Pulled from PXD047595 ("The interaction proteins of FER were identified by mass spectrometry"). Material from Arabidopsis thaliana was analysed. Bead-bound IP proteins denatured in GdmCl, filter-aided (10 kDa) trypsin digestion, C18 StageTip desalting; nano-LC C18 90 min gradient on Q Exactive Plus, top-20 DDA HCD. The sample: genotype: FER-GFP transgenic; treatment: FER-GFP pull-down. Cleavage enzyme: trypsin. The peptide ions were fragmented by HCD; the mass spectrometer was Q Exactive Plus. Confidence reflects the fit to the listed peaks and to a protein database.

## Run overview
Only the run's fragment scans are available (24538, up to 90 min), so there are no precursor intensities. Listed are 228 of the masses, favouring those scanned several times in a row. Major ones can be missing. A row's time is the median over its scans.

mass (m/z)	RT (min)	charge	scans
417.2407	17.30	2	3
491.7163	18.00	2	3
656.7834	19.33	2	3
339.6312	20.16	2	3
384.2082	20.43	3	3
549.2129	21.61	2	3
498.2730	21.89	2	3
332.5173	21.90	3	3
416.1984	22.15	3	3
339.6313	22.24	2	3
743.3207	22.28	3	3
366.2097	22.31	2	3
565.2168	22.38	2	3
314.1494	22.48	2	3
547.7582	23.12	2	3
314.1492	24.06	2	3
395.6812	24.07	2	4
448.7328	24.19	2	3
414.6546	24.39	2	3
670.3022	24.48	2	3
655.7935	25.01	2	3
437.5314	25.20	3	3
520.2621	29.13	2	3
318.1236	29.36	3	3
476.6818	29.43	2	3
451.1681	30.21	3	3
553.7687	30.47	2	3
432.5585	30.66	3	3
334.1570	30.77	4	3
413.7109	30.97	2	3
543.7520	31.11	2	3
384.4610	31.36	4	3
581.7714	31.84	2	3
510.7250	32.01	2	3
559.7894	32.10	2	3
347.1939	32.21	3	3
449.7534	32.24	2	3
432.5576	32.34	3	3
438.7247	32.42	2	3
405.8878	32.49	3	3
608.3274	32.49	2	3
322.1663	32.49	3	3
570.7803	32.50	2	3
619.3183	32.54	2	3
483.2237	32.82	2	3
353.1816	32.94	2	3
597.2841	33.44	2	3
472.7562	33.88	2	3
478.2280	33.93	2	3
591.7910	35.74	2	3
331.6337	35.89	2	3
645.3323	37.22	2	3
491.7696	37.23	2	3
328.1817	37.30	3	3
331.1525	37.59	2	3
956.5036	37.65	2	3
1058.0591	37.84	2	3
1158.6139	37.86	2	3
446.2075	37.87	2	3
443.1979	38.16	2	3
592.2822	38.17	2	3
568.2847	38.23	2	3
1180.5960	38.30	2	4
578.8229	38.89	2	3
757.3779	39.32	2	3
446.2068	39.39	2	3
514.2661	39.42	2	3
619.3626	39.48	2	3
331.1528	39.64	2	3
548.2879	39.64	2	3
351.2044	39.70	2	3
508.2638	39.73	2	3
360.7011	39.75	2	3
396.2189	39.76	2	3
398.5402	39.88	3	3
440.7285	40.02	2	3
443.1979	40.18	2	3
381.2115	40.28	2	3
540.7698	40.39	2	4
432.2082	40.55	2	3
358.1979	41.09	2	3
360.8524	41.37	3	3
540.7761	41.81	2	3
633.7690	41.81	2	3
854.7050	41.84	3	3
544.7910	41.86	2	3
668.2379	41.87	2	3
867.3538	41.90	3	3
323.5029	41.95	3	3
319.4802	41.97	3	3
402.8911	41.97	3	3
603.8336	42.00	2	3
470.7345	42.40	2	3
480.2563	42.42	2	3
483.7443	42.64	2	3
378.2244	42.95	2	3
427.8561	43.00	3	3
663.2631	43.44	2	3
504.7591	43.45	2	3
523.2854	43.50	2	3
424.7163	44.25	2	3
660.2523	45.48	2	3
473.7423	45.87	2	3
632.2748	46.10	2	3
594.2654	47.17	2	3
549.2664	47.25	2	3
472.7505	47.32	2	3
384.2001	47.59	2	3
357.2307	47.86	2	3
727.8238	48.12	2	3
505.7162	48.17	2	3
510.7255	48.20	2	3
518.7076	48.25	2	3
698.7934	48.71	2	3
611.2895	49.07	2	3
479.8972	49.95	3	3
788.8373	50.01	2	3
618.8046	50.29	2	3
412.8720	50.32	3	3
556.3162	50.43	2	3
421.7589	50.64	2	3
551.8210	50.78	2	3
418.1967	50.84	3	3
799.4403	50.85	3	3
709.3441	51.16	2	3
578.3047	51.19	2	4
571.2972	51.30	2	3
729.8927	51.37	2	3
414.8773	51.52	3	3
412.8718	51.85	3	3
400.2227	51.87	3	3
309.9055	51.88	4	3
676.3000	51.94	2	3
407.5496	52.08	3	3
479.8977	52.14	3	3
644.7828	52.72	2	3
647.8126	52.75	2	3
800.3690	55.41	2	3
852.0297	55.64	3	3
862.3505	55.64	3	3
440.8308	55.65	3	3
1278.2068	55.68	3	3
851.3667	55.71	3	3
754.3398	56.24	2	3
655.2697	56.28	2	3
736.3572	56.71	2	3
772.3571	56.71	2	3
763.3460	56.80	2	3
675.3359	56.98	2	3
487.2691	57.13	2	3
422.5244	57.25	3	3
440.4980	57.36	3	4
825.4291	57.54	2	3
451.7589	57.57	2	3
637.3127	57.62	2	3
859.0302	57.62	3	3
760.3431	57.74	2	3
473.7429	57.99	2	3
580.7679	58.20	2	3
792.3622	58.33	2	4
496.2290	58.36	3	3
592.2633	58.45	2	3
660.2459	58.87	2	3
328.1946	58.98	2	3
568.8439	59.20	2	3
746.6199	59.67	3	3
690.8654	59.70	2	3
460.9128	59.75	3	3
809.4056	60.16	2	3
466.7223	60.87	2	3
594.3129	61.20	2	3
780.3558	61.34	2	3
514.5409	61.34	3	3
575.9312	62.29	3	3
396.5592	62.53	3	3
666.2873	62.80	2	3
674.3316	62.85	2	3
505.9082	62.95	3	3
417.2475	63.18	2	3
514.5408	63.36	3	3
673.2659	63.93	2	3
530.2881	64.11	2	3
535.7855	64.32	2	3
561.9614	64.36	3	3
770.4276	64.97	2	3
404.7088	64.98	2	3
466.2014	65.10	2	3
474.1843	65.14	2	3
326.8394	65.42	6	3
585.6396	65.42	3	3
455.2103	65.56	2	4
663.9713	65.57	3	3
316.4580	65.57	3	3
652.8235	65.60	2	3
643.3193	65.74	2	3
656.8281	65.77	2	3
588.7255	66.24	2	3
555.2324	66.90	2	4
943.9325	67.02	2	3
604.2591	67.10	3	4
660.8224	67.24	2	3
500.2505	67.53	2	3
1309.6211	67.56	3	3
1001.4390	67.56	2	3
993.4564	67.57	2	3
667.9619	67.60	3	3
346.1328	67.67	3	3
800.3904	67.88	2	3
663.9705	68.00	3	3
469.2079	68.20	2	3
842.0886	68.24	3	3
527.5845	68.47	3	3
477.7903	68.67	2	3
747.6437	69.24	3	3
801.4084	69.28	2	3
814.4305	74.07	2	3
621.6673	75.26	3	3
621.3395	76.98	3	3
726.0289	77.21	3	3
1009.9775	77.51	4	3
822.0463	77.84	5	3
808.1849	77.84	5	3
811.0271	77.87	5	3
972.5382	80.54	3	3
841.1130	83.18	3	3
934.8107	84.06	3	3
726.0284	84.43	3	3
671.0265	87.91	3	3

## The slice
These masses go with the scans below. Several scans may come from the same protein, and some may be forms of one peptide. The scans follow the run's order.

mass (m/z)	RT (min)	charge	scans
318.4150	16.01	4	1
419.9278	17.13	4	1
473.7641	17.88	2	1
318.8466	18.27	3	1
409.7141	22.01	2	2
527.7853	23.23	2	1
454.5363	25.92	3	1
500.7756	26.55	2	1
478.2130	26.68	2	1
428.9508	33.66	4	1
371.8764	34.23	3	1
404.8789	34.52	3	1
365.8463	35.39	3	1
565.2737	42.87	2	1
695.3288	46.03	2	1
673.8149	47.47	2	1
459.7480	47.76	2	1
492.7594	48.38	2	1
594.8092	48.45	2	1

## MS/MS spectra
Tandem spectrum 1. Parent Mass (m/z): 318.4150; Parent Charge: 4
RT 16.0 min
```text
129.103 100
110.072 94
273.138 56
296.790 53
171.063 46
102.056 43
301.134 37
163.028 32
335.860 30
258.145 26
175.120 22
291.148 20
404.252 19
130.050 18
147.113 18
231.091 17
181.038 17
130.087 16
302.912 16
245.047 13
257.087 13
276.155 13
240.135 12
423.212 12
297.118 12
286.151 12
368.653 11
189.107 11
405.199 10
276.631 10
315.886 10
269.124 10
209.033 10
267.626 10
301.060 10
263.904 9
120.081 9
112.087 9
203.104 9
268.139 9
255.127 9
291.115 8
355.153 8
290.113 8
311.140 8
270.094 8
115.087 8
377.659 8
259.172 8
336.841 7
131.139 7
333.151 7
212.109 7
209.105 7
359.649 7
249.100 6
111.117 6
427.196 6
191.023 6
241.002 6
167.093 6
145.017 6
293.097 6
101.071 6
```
Sequences that fit: {"ERHESDLKEK": "high"}
Protein: Eukaryotic translation initiation factor 3 subunit A (TIF3A1, Q9LD55)
Peak annotations: 129.103 -> y1-H2O, 110.072 -> Imm-H, 102.056 -> a1, 258.145 -> y2-H2O, 404.252 -> y3, 147.113 -> y1, 130.087 -> y1-NH3, 276.155 -> y2, 423.212 -> b3, 286.151 -> b2, 368.653 -> b6-H2O^2+, 405.199 -> b3-H2O, 276.631 -> b4^2+, 269.124 -> b2-NH3, 267.626 -> b4-H2O^2+, 112.087 -> Imm-R-NH3, 203.104 -> b3-H2O^2+, 268.139 -> b2-H2O, 311.140 -> b5-H2O^2+, 377.659 -> b6^2+, 259.172 -> y4^2+, 212.109 -> b3^2+

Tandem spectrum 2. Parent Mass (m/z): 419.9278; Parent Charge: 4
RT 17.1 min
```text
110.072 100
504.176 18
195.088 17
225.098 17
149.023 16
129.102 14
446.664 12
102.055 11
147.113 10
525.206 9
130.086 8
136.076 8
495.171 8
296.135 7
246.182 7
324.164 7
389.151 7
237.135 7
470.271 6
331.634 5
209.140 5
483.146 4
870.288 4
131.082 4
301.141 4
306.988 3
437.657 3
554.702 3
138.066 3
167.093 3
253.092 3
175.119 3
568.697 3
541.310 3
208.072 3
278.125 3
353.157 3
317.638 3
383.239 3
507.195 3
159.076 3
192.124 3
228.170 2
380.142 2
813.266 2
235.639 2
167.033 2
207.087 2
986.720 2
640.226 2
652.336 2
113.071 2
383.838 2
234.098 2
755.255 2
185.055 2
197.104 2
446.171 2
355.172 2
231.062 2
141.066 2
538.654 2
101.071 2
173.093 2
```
Sequences that fit: {"HGTGGDHDDDEASHVK": "high"}
Protein: Zinc transporter 11 (ZIP11, Q94EG9)
Peak annotations: 110.072 -> Imm-H, 504.176 -> b10^2+, 195.088 -> b2, 225.098 -> internal SH, 129.102 -> y1-H2O, 446.664 -> b9^2+, 102.055 -> Imm-E, 147.113 -> y1, 525.206 -> b6, 130.086 -> y1-NH3, 495.171 -> b10-H2O^2+, 296.135 -> b3, 246.182 -> y2, 324.164 -> internal SHV, 389.151 -> b8^2+, 237.135 -> internal HV, 470.271 -> y4, 331.634 -> b7^2+, 209.140 -> internal HV-CO, 483.146 -> internal DHDD, 131.082 -> internal GT-CO, 437.657 -> b9-H2O^2+, 167.093 -> a2, 253.092 -> internal DH, 568.697 -> b11^2+, 541.310 -> y5, 278.125 -> b3-H2O, 353.157 -> b4, 383.239 -> y3, 507.195 -> b6-H2O, 159.076 -> internal GT, 192.124 -> y3^2+, 228.170 -> y2-H2O, 380.142 -> b8-H2O^2+, 235.639 -> y4^2+, 207.087 -> internal SH-H2O, 652.336 -> y6-H2O, 197.104 -> internal SH-CO, 231.062 -> internal DD, 141.066 -> internal GT-H2O

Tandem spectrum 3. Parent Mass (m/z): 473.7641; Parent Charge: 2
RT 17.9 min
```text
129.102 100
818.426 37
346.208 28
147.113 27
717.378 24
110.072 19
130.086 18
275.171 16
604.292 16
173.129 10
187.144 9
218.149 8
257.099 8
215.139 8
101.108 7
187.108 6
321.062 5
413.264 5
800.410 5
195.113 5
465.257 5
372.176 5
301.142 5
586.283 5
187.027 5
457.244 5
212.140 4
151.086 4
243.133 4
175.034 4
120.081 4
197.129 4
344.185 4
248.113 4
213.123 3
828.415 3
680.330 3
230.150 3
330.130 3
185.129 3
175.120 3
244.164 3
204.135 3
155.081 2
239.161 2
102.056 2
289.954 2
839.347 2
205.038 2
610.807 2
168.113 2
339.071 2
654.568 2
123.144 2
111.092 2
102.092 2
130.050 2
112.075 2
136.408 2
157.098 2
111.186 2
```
Sequences that fit: {"KTLEEAGAK": "high"}
Protein: Large ribosomal subunit protein bL12cz (RPL12A, P36210) (or a close relative)
Peak annotations: 129.102 -> y1-H2O, 818.426 -> y8, 346.208 -> y4, 147.113 -> y1, 717.378 -> y7, 130.086 -> y1-NH3, 275.171 -> y3, 604.292 -> y6, 187.144 -> internal TL-CO, 218.149 -> y2, 215.139 -> internal TL, 101.108 -> a1, 800.410 -> b8, 372.176 -> internal LEE, 586.283 -> y6-H2O, 457.244 -> y5-H2O, 212.140 -> b2-H2O, 243.133 -> internal LE, 197.129 -> internal TL-H2O, 213.123 -> b2-NH3, 230.150 -> b2, 330.130 -> internal EEA, 102.056 -> Imm-E

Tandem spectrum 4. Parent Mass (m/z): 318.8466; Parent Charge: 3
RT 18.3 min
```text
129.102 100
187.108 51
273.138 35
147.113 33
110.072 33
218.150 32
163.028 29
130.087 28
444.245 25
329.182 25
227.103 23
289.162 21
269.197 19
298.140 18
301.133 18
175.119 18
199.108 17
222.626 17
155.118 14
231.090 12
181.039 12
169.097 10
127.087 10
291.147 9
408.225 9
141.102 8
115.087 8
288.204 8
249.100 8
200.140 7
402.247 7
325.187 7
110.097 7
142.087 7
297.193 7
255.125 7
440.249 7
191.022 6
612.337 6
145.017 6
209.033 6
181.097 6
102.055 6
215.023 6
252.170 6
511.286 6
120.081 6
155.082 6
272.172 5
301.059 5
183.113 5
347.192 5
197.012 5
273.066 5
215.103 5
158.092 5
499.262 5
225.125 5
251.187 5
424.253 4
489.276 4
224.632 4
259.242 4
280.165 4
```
Sequences that fit: {"DVKPAPEAK": "high"}
Protein: Allene oxide cyclase 3, chloroplastic (AOC3, Q9LS01)
Peak annotations: 129.102 -> y1-H2O, 187.108 -> a2, 147.113 -> y1, 218.150 -> y2, 130.087 -> y1-NH3, 444.245 -> y4, 329.182 -> y3-H2O, 298.140 -> internal APE, 222.626 -> y4^2+, 200.140 -> y2-H2O, 325.187 -> b3-H2O, 297.193 -> internal KPA, 440.249 -> b4, 612.337 -> y6, 102.055 -> Imm-E, 511.286 -> b5, 347.192 -> y3, 215.103 -> b2

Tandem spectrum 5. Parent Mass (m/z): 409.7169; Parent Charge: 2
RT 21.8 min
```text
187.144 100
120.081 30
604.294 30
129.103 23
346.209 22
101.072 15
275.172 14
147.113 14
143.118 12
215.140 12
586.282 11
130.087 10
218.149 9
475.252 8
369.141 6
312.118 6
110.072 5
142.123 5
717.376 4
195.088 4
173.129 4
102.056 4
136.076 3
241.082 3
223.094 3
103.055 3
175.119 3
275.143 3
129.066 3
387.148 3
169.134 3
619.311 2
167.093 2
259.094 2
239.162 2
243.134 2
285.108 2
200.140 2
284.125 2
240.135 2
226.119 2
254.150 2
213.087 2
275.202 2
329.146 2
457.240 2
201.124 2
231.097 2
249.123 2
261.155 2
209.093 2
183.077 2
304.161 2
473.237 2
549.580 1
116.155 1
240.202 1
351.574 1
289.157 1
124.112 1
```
Relative to scan 3, this peptide measures about 128.09 Da lighter. Shared peaks include that scan's y1, y2, y3, y4, y6 and y7.
Sequences that fit: {"TLEEAGAK": "high"}
Protein: Large ribosomal subunit protein bL12cz (RPL12A, P36210) (or a close relative)
Peak annotations: 187.144 -> a2, 604.294 -> y6, 129.103 -> y1-H2O, 346.209 -> y4, 101.072 -> internal AG-CO, 275.172 -> y3, 147.113 -> y1, 215.140 -> b2, 586.282 -> y6-H2O, 130.087 -> y1-NH3, 218.149 -> y2, 475.252 -> y5, 717.376 -> y7, 102.056 -> Imm-E, 241.082 -> internal EE-H2O, 129.066 -> internal AG, 387.148 -> internal EEAG, 259.094 -> internal EE, 243.134 -> internal LE, 200.140 -> y2-H2O, 329.146 -> internal EAGA, 457.240 -> y5-H2O, 201.124 -> y2-NH3, 231.097 -> internal EE-CO

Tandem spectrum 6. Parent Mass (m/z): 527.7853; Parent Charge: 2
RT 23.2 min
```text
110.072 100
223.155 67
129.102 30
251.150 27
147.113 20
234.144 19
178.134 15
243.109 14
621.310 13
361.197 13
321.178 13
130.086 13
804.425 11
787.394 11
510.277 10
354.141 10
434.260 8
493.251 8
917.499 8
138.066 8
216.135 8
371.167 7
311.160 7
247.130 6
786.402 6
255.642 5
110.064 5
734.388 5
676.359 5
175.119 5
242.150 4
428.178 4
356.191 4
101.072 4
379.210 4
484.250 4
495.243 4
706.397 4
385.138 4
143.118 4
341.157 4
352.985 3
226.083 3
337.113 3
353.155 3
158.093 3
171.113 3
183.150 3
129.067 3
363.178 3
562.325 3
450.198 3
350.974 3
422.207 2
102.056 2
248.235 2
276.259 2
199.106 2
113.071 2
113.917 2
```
Sequences that fit: {"HIQNQLSSK": "high"}
Protein: Elongation factor G, chloroplastic (CPEFG, Q9SI75)
Peak annotations: 110.072 -> Imm-H, 223.155 -> a2, 129.102 -> y1-H2O, 251.150 -> b2, 147.113 -> y1, 234.144 -> y2, 243.109 -> internal QN, 621.310 -> b5, 361.197 -> b3-H2O, 321.178 -> y3, 130.086 -> y1-NH3, 804.425 -> y7, 787.394 -> y7-NH3, 434.260 -> y4, 493.251 -> b4, 917.499 -> y8, 216.135 -> y2-H2O, 371.167 -> internal QNQ, 311.160 -> b5^2+, 247.130 -> b4^2+, 786.402 -> y7-H2O, 734.388 -> b6, 676.359 -> y6, 242.150 -> internal IQ, 356.191 -> internal IQN, 101.072 -> Imm-Q, 379.210 -> b3, 484.250 -> internal IQNQ, 706.397 -> a6, 562.325 -> y5

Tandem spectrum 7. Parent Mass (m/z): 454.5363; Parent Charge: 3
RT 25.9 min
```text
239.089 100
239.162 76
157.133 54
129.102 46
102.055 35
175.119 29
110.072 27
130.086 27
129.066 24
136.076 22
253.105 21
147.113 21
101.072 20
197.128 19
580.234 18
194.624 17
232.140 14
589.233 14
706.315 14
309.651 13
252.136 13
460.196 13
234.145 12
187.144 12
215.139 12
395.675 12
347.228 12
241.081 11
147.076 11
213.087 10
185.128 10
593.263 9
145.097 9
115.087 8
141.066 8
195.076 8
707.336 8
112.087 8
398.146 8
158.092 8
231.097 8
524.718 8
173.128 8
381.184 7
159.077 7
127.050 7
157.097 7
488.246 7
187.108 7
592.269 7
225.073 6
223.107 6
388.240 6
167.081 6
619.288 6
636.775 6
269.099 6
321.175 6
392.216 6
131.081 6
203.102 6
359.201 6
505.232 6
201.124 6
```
Sequences that fit: {"AIEEEGDDDRGR": "high"}
Protein: Ubiquitin carboxyl-terminal hydrolase 26 (AT9943_LOCUS13164, A0A7G2ESJ4)
Peak annotations: 157.133 -> a2, 102.055 -> Imm-E, 175.119 -> y1, 580.234 -> y10-H2O^2+, 194.624 -> y3^2+, 232.140 -> y2, 589.233 -> y10^2+, 309.651 -> y5^2+, 252.136 -> y4^2+, 460.196 -> y8^2+, 395.675 -> y7^2+, 185.128 -> b2, 112.087 -> Imm-R-NH3, 158.092 -> y1-NH3, 524.718 -> y9^2+, 388.240 -> y3, 636.775 -> y11-H2O^2+

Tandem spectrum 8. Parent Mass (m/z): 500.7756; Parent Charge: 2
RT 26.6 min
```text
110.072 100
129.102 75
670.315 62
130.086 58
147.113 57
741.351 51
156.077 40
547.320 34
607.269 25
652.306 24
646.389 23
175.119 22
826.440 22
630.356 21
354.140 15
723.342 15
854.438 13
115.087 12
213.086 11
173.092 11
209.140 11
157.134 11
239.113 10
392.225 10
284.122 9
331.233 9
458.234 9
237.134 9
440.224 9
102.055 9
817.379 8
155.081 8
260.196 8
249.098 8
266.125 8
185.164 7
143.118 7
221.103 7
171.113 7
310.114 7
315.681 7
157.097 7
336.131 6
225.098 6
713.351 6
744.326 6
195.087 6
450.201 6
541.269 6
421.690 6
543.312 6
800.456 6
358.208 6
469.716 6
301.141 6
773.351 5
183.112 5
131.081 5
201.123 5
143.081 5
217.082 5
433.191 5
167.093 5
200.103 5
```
Sequences that fit: {"EATRPDALK": "high"}
Protein: Aquaporin TIP1-1 (TIP1-1, P25818)
Peak annotations: 129.102 -> y1-H2O, 670.315 -> b6, 130.086 -> y1-NH3, 147.113 -> y1, 741.351 -> b7, 652.306 -> b6-H2O, 826.440 -> a8, 723.342 -> b7-H2O, 854.438 -> b8, 173.092 -> a2, 392.225 -> y7-NH3^2+, 284.122 -> b3-H2O, 331.233 -> y3, 458.234 -> b4, 440.224 -> b4-H2O, 102.055 -> a1, 260.196 -> y2, 543.312 -> y5, 800.456 -> y7

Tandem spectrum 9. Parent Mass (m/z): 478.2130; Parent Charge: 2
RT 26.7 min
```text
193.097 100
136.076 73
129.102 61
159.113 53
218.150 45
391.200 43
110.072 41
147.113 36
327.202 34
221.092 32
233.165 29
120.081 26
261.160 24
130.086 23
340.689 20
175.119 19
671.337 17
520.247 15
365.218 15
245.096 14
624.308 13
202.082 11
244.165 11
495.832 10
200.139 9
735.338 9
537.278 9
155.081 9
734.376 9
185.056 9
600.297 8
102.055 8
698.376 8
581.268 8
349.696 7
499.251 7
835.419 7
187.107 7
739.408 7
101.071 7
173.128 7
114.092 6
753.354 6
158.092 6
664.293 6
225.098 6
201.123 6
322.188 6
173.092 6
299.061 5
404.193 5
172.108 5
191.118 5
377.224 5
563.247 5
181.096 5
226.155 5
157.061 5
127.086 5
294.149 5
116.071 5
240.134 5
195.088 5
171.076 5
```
Sequences that fit: {"GYATGDPM(+15.99)K": "high"}
Protein: Glutathione S-transferase 3, mitochondrial (At1g65820, F4IBL0)
Peak annotations: 193.097 -> a2, 136.076 -> Imm-Y, 129.102 -> y1-H2O, 391.200 -> y3, 147.113 -> y1, 327.202 -> y3-CH4SO, 221.092 -> b2, 130.086 -> y1-NH3, 671.337 -> y7-CH4SO, 735.338 -> y7, 600.297 -> y6-CH4SO, 499.251 -> y5-CH4SO, 664.293 -> y6, 563.247 -> y5, 294.149 -> y2

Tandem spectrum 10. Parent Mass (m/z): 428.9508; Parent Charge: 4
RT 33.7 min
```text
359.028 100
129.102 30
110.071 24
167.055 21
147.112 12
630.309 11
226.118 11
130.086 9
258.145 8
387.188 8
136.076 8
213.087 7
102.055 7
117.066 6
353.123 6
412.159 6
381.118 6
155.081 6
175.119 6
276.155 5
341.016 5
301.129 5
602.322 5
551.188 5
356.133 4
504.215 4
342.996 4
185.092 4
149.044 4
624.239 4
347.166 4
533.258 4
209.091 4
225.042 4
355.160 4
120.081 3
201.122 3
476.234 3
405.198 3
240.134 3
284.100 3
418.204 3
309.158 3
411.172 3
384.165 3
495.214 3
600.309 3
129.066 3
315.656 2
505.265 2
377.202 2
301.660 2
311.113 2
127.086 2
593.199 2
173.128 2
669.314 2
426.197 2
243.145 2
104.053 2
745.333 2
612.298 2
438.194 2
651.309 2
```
Sequences that fit: {"NYHPDVNKDPGAEEK": "high"}
Protein: Chaperone protein dnaJ A6, chloroplastic (DJA6, Q9SJZ7)
Peak annotations: 129.102 -> y1-H2O, 110.071 -> Imm-H, 147.112 -> y1, 630.309 -> y6, 226.118 -> internal PGA, 130.086 -> y1-NH3, 258.145 -> y2-H2O, 387.188 -> y3-H2O, 136.076 -> Imm-Y, 102.055 -> Imm-E, 276.155 -> y2, 533.258 -> y5, 355.160 -> internal PGAE, 476.234 -> y4, 405.198 -> y3, 315.656 -> y6^2+, 426.197 -> internal PDVN, 745.333 -> y7, 612.298 -> y6-H2O

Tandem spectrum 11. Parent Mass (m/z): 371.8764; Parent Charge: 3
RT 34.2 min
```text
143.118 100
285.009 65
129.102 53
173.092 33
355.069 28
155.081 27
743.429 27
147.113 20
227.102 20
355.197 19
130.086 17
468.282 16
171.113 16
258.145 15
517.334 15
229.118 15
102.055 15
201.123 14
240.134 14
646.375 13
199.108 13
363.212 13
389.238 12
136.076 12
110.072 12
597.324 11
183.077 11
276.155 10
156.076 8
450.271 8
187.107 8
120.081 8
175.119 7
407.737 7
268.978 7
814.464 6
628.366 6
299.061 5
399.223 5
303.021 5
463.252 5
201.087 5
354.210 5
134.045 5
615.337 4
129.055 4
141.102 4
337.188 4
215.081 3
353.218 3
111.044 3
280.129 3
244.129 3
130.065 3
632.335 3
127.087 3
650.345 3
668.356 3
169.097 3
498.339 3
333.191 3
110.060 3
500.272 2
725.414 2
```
Sequences that fit: {"AVEAPEKIEK": "high"}
Protein: Large ribosomal subunit protein bL12cz (RPL12A, P36210) (or a close relative)
Peak annotations: 143.118 -> a2, 129.102 -> y1-H2O, 743.429 -> y6, 147.113 -> y1, 355.197 -> internal PEK, 130.086 -> y1-NH3, 468.282 -> internal PEKI, 171.113 -> b2, 258.145 -> y2-H2O, 517.334 -> y4, 102.055 -> Imm-E, 646.375 -> y5, 363.212 -> y6-H2O^2+, 389.238 -> y3, 597.324 -> internal PEKIE, 276.155 -> y2, 407.737 -> y7^2+, 814.464 -> y7, 628.366 -> y5-H2O, 399.223 -> y7-NH3^2+, 463.252 -> y8-H2O^2+, 337.188 -> internal PEK-H2O, 500.272 -> internal EKIE, 725.414 -> y6-H2O

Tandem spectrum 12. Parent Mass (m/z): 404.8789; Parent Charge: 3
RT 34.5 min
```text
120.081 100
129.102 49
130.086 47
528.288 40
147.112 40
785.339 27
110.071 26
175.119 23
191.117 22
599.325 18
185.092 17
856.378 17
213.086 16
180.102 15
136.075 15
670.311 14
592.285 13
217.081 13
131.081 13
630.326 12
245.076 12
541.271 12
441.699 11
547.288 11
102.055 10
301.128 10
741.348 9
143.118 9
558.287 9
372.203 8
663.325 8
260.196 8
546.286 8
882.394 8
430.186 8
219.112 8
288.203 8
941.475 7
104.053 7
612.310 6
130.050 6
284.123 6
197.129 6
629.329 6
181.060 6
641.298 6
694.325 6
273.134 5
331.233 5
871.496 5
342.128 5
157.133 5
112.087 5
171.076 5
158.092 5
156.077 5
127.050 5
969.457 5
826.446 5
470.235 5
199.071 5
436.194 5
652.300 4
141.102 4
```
Relative to scan 8, this peptide measures about 212.08 Da heavier. Shared peaks include scan 8's y1, y2 and y3. Shifted by that mass: that scan's b4 to 670.311 (b6 here), b6 to 882.394 (b8 here).
Sequences that fit: {"PDEATRPDALK": "high"}
Protein: Aquaporin TIP1-1 (TIP1-1, P25818)
Peak annotations: 129.102 -> y1-H2O, 130.086 -> y1-NH3, 147.112 -> y1, 185.092 -> a2, 213.086 -> b2, 670.311 -> b6, 441.699 -> b8^2+, 102.055 -> Imm-E, 558.287 -> y10^2+, 260.196 -> y2, 882.394 -> b8, 284.123 -> internal PDA, 331.233 -> y3, 871.496 -> y8, 342.128 -> b3, 112.087 -> Imm-R-NH3, 470.235 -> internal TRPD, 652.300 -> b6-H2O

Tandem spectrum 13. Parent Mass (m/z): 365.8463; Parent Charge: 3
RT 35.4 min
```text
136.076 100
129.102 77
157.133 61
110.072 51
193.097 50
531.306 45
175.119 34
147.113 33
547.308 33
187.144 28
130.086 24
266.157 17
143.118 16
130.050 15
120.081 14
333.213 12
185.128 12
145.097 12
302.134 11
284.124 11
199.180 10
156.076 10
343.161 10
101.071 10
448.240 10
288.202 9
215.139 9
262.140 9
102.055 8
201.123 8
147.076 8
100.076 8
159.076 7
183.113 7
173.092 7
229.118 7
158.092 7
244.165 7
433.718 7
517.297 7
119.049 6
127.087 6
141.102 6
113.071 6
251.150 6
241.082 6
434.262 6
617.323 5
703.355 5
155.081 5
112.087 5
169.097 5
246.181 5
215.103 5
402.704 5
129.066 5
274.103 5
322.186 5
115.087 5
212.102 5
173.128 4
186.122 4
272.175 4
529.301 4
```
Sequences that fit: {"GYATGDPMKR": "high"}
Protein: Glutathione S-transferase 3, mitochondrial (At1g65820, F4IBL0)
Peak annotations: 136.076 -> Imm-Y, 193.097 -> a2, 531.306 -> y4, 175.119 -> y1, 266.157 -> y4^2+, 158.092 -> y1-NH3, 703.355 -> y6, 112.087 -> Imm-R-NH3, 402.704 -> y7^2+, 274.103 -> internal TGD

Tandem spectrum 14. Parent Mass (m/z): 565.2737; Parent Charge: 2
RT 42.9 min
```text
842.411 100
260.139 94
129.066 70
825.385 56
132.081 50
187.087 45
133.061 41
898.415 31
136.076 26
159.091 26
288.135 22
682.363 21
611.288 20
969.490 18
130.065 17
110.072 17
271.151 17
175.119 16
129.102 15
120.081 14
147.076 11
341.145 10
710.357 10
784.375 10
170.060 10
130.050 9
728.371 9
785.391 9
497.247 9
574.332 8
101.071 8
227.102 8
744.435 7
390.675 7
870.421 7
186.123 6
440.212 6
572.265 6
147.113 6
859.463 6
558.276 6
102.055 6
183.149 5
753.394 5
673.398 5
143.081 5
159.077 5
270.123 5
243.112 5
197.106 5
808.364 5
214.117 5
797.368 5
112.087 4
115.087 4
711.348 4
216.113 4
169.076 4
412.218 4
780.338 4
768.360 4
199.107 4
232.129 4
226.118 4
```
Sequences that fit: {"TWGGRPENVN": "high"}
Protein: Fructose-bisphosphate aldolase 2, chloroplastic (FBA2, Q944G9)
Peak annotations: 842.411 -> y8, 260.139 -> a2, 825.385 -> y8-NH3, 133.061 -> y1, 898.415 -> b8, 159.091 -> Imm-W, 288.135 -> b2, 271.151 -> internal GGR, 341.145 -> internal PEN, 710.357 -> y6-H2O, 784.375 -> b7, 728.371 -> y6, 785.391 -> y7, 497.247 -> internal RPEN, 227.102 -> internal PE, 870.421 -> a8, 440.212 -> internal PENV, 572.265 -> y5, 558.276 -> b5, 102.055 -> Imm-E, 270.123 -> b2-H2O, 214.117 -> y2-H2O, 112.087 -> Imm-R-NH3, 711.348 -> y6-NH3, 768.360 -> y7-NH3, 199.107 -> internal PE-CO, 232.129 -> y2

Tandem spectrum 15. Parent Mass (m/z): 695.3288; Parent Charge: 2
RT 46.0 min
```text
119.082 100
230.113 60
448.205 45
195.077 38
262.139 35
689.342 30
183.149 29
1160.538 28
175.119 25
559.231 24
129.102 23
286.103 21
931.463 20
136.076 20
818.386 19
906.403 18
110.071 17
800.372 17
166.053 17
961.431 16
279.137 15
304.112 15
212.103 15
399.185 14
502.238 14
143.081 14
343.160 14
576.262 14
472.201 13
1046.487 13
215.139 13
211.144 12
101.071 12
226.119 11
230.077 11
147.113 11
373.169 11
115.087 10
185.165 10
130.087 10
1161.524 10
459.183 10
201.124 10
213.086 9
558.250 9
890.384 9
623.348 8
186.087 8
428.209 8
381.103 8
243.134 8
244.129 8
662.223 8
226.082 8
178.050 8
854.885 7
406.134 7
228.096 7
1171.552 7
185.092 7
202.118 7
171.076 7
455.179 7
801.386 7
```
Sequences that fit: {"TQNDLELQGEDK": "high"}
Protein: Zinc transporter 11 (ZIP11, Q94EG9)
Peak annotations: 230.113 -> b2, 448.205 -> y4, 262.139 -> y2, 689.342 -> y6, 1160.538 -> y10, 559.231 -> y5-NH3, 129.102 -> y1-H2O, 931.463 -> y8, 818.386 -> y7, 800.372 -> y7-H2O, 212.103 -> b2-H2O, 343.160 -> internal NDL, 576.262 -> y5, 472.201 -> internal NDLE, 1046.487 -> y9, 101.071 -> Imm-Q, 147.113 -> y1, 373.169 -> y3-H2O, 130.087 -> y1-NH3, 459.183 -> b4, 213.086 -> b2-NH3, 558.250 -> y5-H2O, 244.129 -> y2-H2O, 202.118 -> a2

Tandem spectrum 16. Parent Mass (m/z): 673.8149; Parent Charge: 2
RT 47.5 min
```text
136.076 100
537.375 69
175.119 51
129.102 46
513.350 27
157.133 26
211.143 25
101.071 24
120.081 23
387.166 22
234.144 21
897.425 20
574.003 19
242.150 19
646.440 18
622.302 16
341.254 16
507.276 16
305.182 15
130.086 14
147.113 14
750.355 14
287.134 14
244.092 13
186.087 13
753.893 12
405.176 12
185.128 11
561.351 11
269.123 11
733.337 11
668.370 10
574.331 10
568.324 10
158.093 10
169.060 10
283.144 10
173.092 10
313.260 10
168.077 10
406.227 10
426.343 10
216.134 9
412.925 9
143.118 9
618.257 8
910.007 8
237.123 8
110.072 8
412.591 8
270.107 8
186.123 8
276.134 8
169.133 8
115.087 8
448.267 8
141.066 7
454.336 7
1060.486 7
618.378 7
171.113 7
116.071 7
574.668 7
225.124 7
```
Sequences that fit: {"QGTYFQDTTASK": "high"}
Protein: Protein HIGH CHLOROPHYLL FLUORESCENCE PHENOTYPE 173, chloroplastic (HCF173, Q8W4D6)
Peak annotations: 136.076 -> Imm-Y, 129.102 -> y1-H2O, 101.071 -> a1, 120.081 -> Imm-F, 234.144 -> y2, 897.425 -> y8, 622.302 -> y6, 507.276 -> y5, 305.182 -> y3, 130.086 -> y1-NH3, 147.113 -> y1, 750.355 -> y7, 287.134 -> b3, 186.087 -> b2, 269.123 -> b3-H2O, 733.337 -> y7-NH3, 158.093 -> a2, 169.060 -> b2-NH3, 168.077 -> b2-H2O, 406.227 -> y4, 216.134 -> y2-H2O, 270.107 -> b3-NH3, 1060.486 -> y9

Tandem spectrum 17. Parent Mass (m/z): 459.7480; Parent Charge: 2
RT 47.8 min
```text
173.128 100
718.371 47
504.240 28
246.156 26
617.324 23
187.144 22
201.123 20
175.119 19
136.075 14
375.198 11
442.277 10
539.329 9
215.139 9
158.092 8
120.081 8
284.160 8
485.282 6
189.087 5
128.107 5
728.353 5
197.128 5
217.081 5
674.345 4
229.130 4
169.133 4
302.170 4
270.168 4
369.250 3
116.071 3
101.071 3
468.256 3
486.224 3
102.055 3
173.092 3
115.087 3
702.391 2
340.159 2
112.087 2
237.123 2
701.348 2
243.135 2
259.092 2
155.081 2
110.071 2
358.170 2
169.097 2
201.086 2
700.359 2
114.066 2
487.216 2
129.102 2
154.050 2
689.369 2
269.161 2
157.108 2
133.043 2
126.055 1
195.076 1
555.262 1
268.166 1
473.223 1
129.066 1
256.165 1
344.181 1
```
Sequences that fit: {"SLTLEEAR": "high"}
Protein: Large ribosomal subunit protein bL12cz (RPL12A, P36210) (or a close relative)
Peak annotations: 173.128 -> a2, 718.371 -> y6, 504.240 -> y4, 246.156 -> y2, 617.324 -> y5, 187.144 -> internal LT-CO, 201.123 -> b2, 175.119 -> y1, 375.198 -> y3, 215.139 -> internal LT, 158.092 -> y1-NH3, 284.160 -> b3-H2O, 197.128 -> internal LT-H2O, 229.130 -> y2-NH3, 302.170 -> b3, 102.055 -> Imm-E, 173.092 -> internal EA-CO, 112.087 -> Imm-R-NH3, 701.348 -> y6-NH3, 243.135 -> internal LE, 259.092 -> internal EE, 358.170 -> y3-NH3, 201.086 -> internal EA, 700.359 -> y6-H2O, 487.216 -> y4-NH3, 157.108 -> y1-H2O, 473.223 -> internal TLEE, 344.181 -> internal TLE

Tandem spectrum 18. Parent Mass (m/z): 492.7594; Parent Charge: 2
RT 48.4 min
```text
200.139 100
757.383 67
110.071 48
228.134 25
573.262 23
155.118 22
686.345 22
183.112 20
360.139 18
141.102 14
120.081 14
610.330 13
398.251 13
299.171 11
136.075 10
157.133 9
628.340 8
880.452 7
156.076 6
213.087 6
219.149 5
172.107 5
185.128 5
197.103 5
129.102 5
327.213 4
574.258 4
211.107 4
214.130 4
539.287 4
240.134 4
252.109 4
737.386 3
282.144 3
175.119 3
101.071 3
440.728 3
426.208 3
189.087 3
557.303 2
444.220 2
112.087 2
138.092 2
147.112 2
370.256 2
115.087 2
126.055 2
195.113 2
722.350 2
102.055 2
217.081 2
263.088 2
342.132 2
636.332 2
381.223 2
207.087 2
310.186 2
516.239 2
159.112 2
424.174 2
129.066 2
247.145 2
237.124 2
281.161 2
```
Sequences that fit: {"NIAIGRPDE": "high"}
Protein: Aquaporin TIP1-1 (TIP1-1, P25818)
Peak annotations: 200.139 -> a2, 757.383 -> y7, 228.134 -> b2, 573.262 -> y5, 686.345 -> y6, 360.139 -> y3, 398.251 -> internal AIGR, 299.171 -> b3, 157.133 -> internal IA-CO, 213.087 -> internal PD, 185.128 -> internal IA, 327.213 -> internal IGR, 211.107 -> b2-NH3, 214.130 -> internal GR, 282.144 -> b3-NH3, 426.208 -> internal GRPD, 112.087 -> Imm-R-NH3, 102.055 -> Imm-E, 263.088 -> y2, 342.132 -> y3-H2O, 516.239 -> y4, 281.161 -> b3-H2O

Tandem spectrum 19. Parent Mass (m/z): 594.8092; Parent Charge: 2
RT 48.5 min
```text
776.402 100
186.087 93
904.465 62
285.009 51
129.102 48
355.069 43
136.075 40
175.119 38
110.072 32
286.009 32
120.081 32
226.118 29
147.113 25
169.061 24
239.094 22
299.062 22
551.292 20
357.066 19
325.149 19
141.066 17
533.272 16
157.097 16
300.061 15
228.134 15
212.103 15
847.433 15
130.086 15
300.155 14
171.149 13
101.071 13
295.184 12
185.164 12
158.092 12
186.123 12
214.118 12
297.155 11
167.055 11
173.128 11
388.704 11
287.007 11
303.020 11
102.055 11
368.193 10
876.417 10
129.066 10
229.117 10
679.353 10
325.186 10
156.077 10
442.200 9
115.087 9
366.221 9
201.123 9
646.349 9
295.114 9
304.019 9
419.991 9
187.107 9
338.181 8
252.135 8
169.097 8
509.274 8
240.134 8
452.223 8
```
Sequences that fit: {"ANVGAPQVNYR": "high"}
Protein: Elongation factor G, chloroplastic (CPEFG, Q9SI75)
Peak annotations: 776.402 -> y6, 186.087 -> b2, 904.465 -> y8, 136.075 -> Imm-Y, 175.119 -> y1, 226.118 -> internal GAP, 169.061 -> b2-NH3, 551.292 -> y4, 325.149 -> b4-NH3, 228.134 -> internal VGA, 847.433 -> y7, 101.071 -> Imm-Q, 158.092 -> a2, 297.155 -> internal APQ, 388.704 -> y6^2+, 679.353 -> y5, 325.186 -> internal PQV, 338.181 -> y2, 452.223 -> y3

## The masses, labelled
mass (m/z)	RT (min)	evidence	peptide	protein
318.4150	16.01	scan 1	ERHESDLKEK	TIF3A1
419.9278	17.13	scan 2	HGTGGDHDDDEASHVK	ZIP11
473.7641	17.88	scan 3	KTLEEAGAK	RPL12A (or a close relative)
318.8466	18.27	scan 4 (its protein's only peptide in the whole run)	DVKPAPEAK	AOC3 (rests on one peptide)
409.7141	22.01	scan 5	TLEEAGAK	RPL12A (or a close relative)
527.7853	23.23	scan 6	HIQNQLSSK	CPEFG
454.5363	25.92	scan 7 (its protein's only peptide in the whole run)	AIEEEGDDDRGR	Ubiquitin carboxyl-terminal hydrolase 26 (A0A7G2ESJ4) (rests on one peptide)
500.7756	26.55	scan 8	EATRPDALK	TIP1-1
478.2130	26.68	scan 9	GYATGDPM(+15.99)K	Glutathione S-transferase 3, mitochondrial (F4IBL0)
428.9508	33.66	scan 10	NYHPDVNKDPGAEEK	DJA6
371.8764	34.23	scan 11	AVEAPEKIEK	RPL12A (or a close relative)
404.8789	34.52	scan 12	PDEATRPDALK	TIP1-1
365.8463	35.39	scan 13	GYATGDPMKR	Glutathione S-transferase 3, mitochondrial (F4IBL0)
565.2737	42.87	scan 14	TWGGRPENVN	FBA2
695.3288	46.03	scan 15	TQNDLELQGEDK	ZIP11
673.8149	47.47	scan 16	QGTYFQDTTASK	HCF173
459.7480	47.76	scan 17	SLTLEEAR	RPL12A (or a close relative)
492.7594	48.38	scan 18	NIAIGRPDE	TIP1-1
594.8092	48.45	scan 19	ANVGAPQVNYR	CPEFG

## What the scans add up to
- Scans 2 and 15: 2 peptides of Zinc transporter 11 (ZIP11, Q94EG9). These scans cover residues 21-36 and 148-159 of its 326 residues.
- Scans 3, 5, 11 and 17: 4 peptides of Large ribosomal subunit protein bL12cz (RPL12A, P36210). These scans cover residues 59-68, 75-82 and 179-187 of its 191 residues. Each could also come from a close relative.
- Scans 6 and 19: 2 peptides of Elongation factor G, chloroplastic (CPEFG, Q9SI75). These scans cover residues 560-570 and 769-777 of its 783 residues.
- Scans 8, 12 and 18: 3 peptides of Aquaporin TIP1-1 (TIP1-1, P25818). These scans cover residues 5-21 of its 251 residues.
- Scans 9 and 13: 2 peptides of Glutathione S-transferase 3, mitochondrial (At1g65820, F4IBL0). These scans cover residues 109-118 of its 194 residues.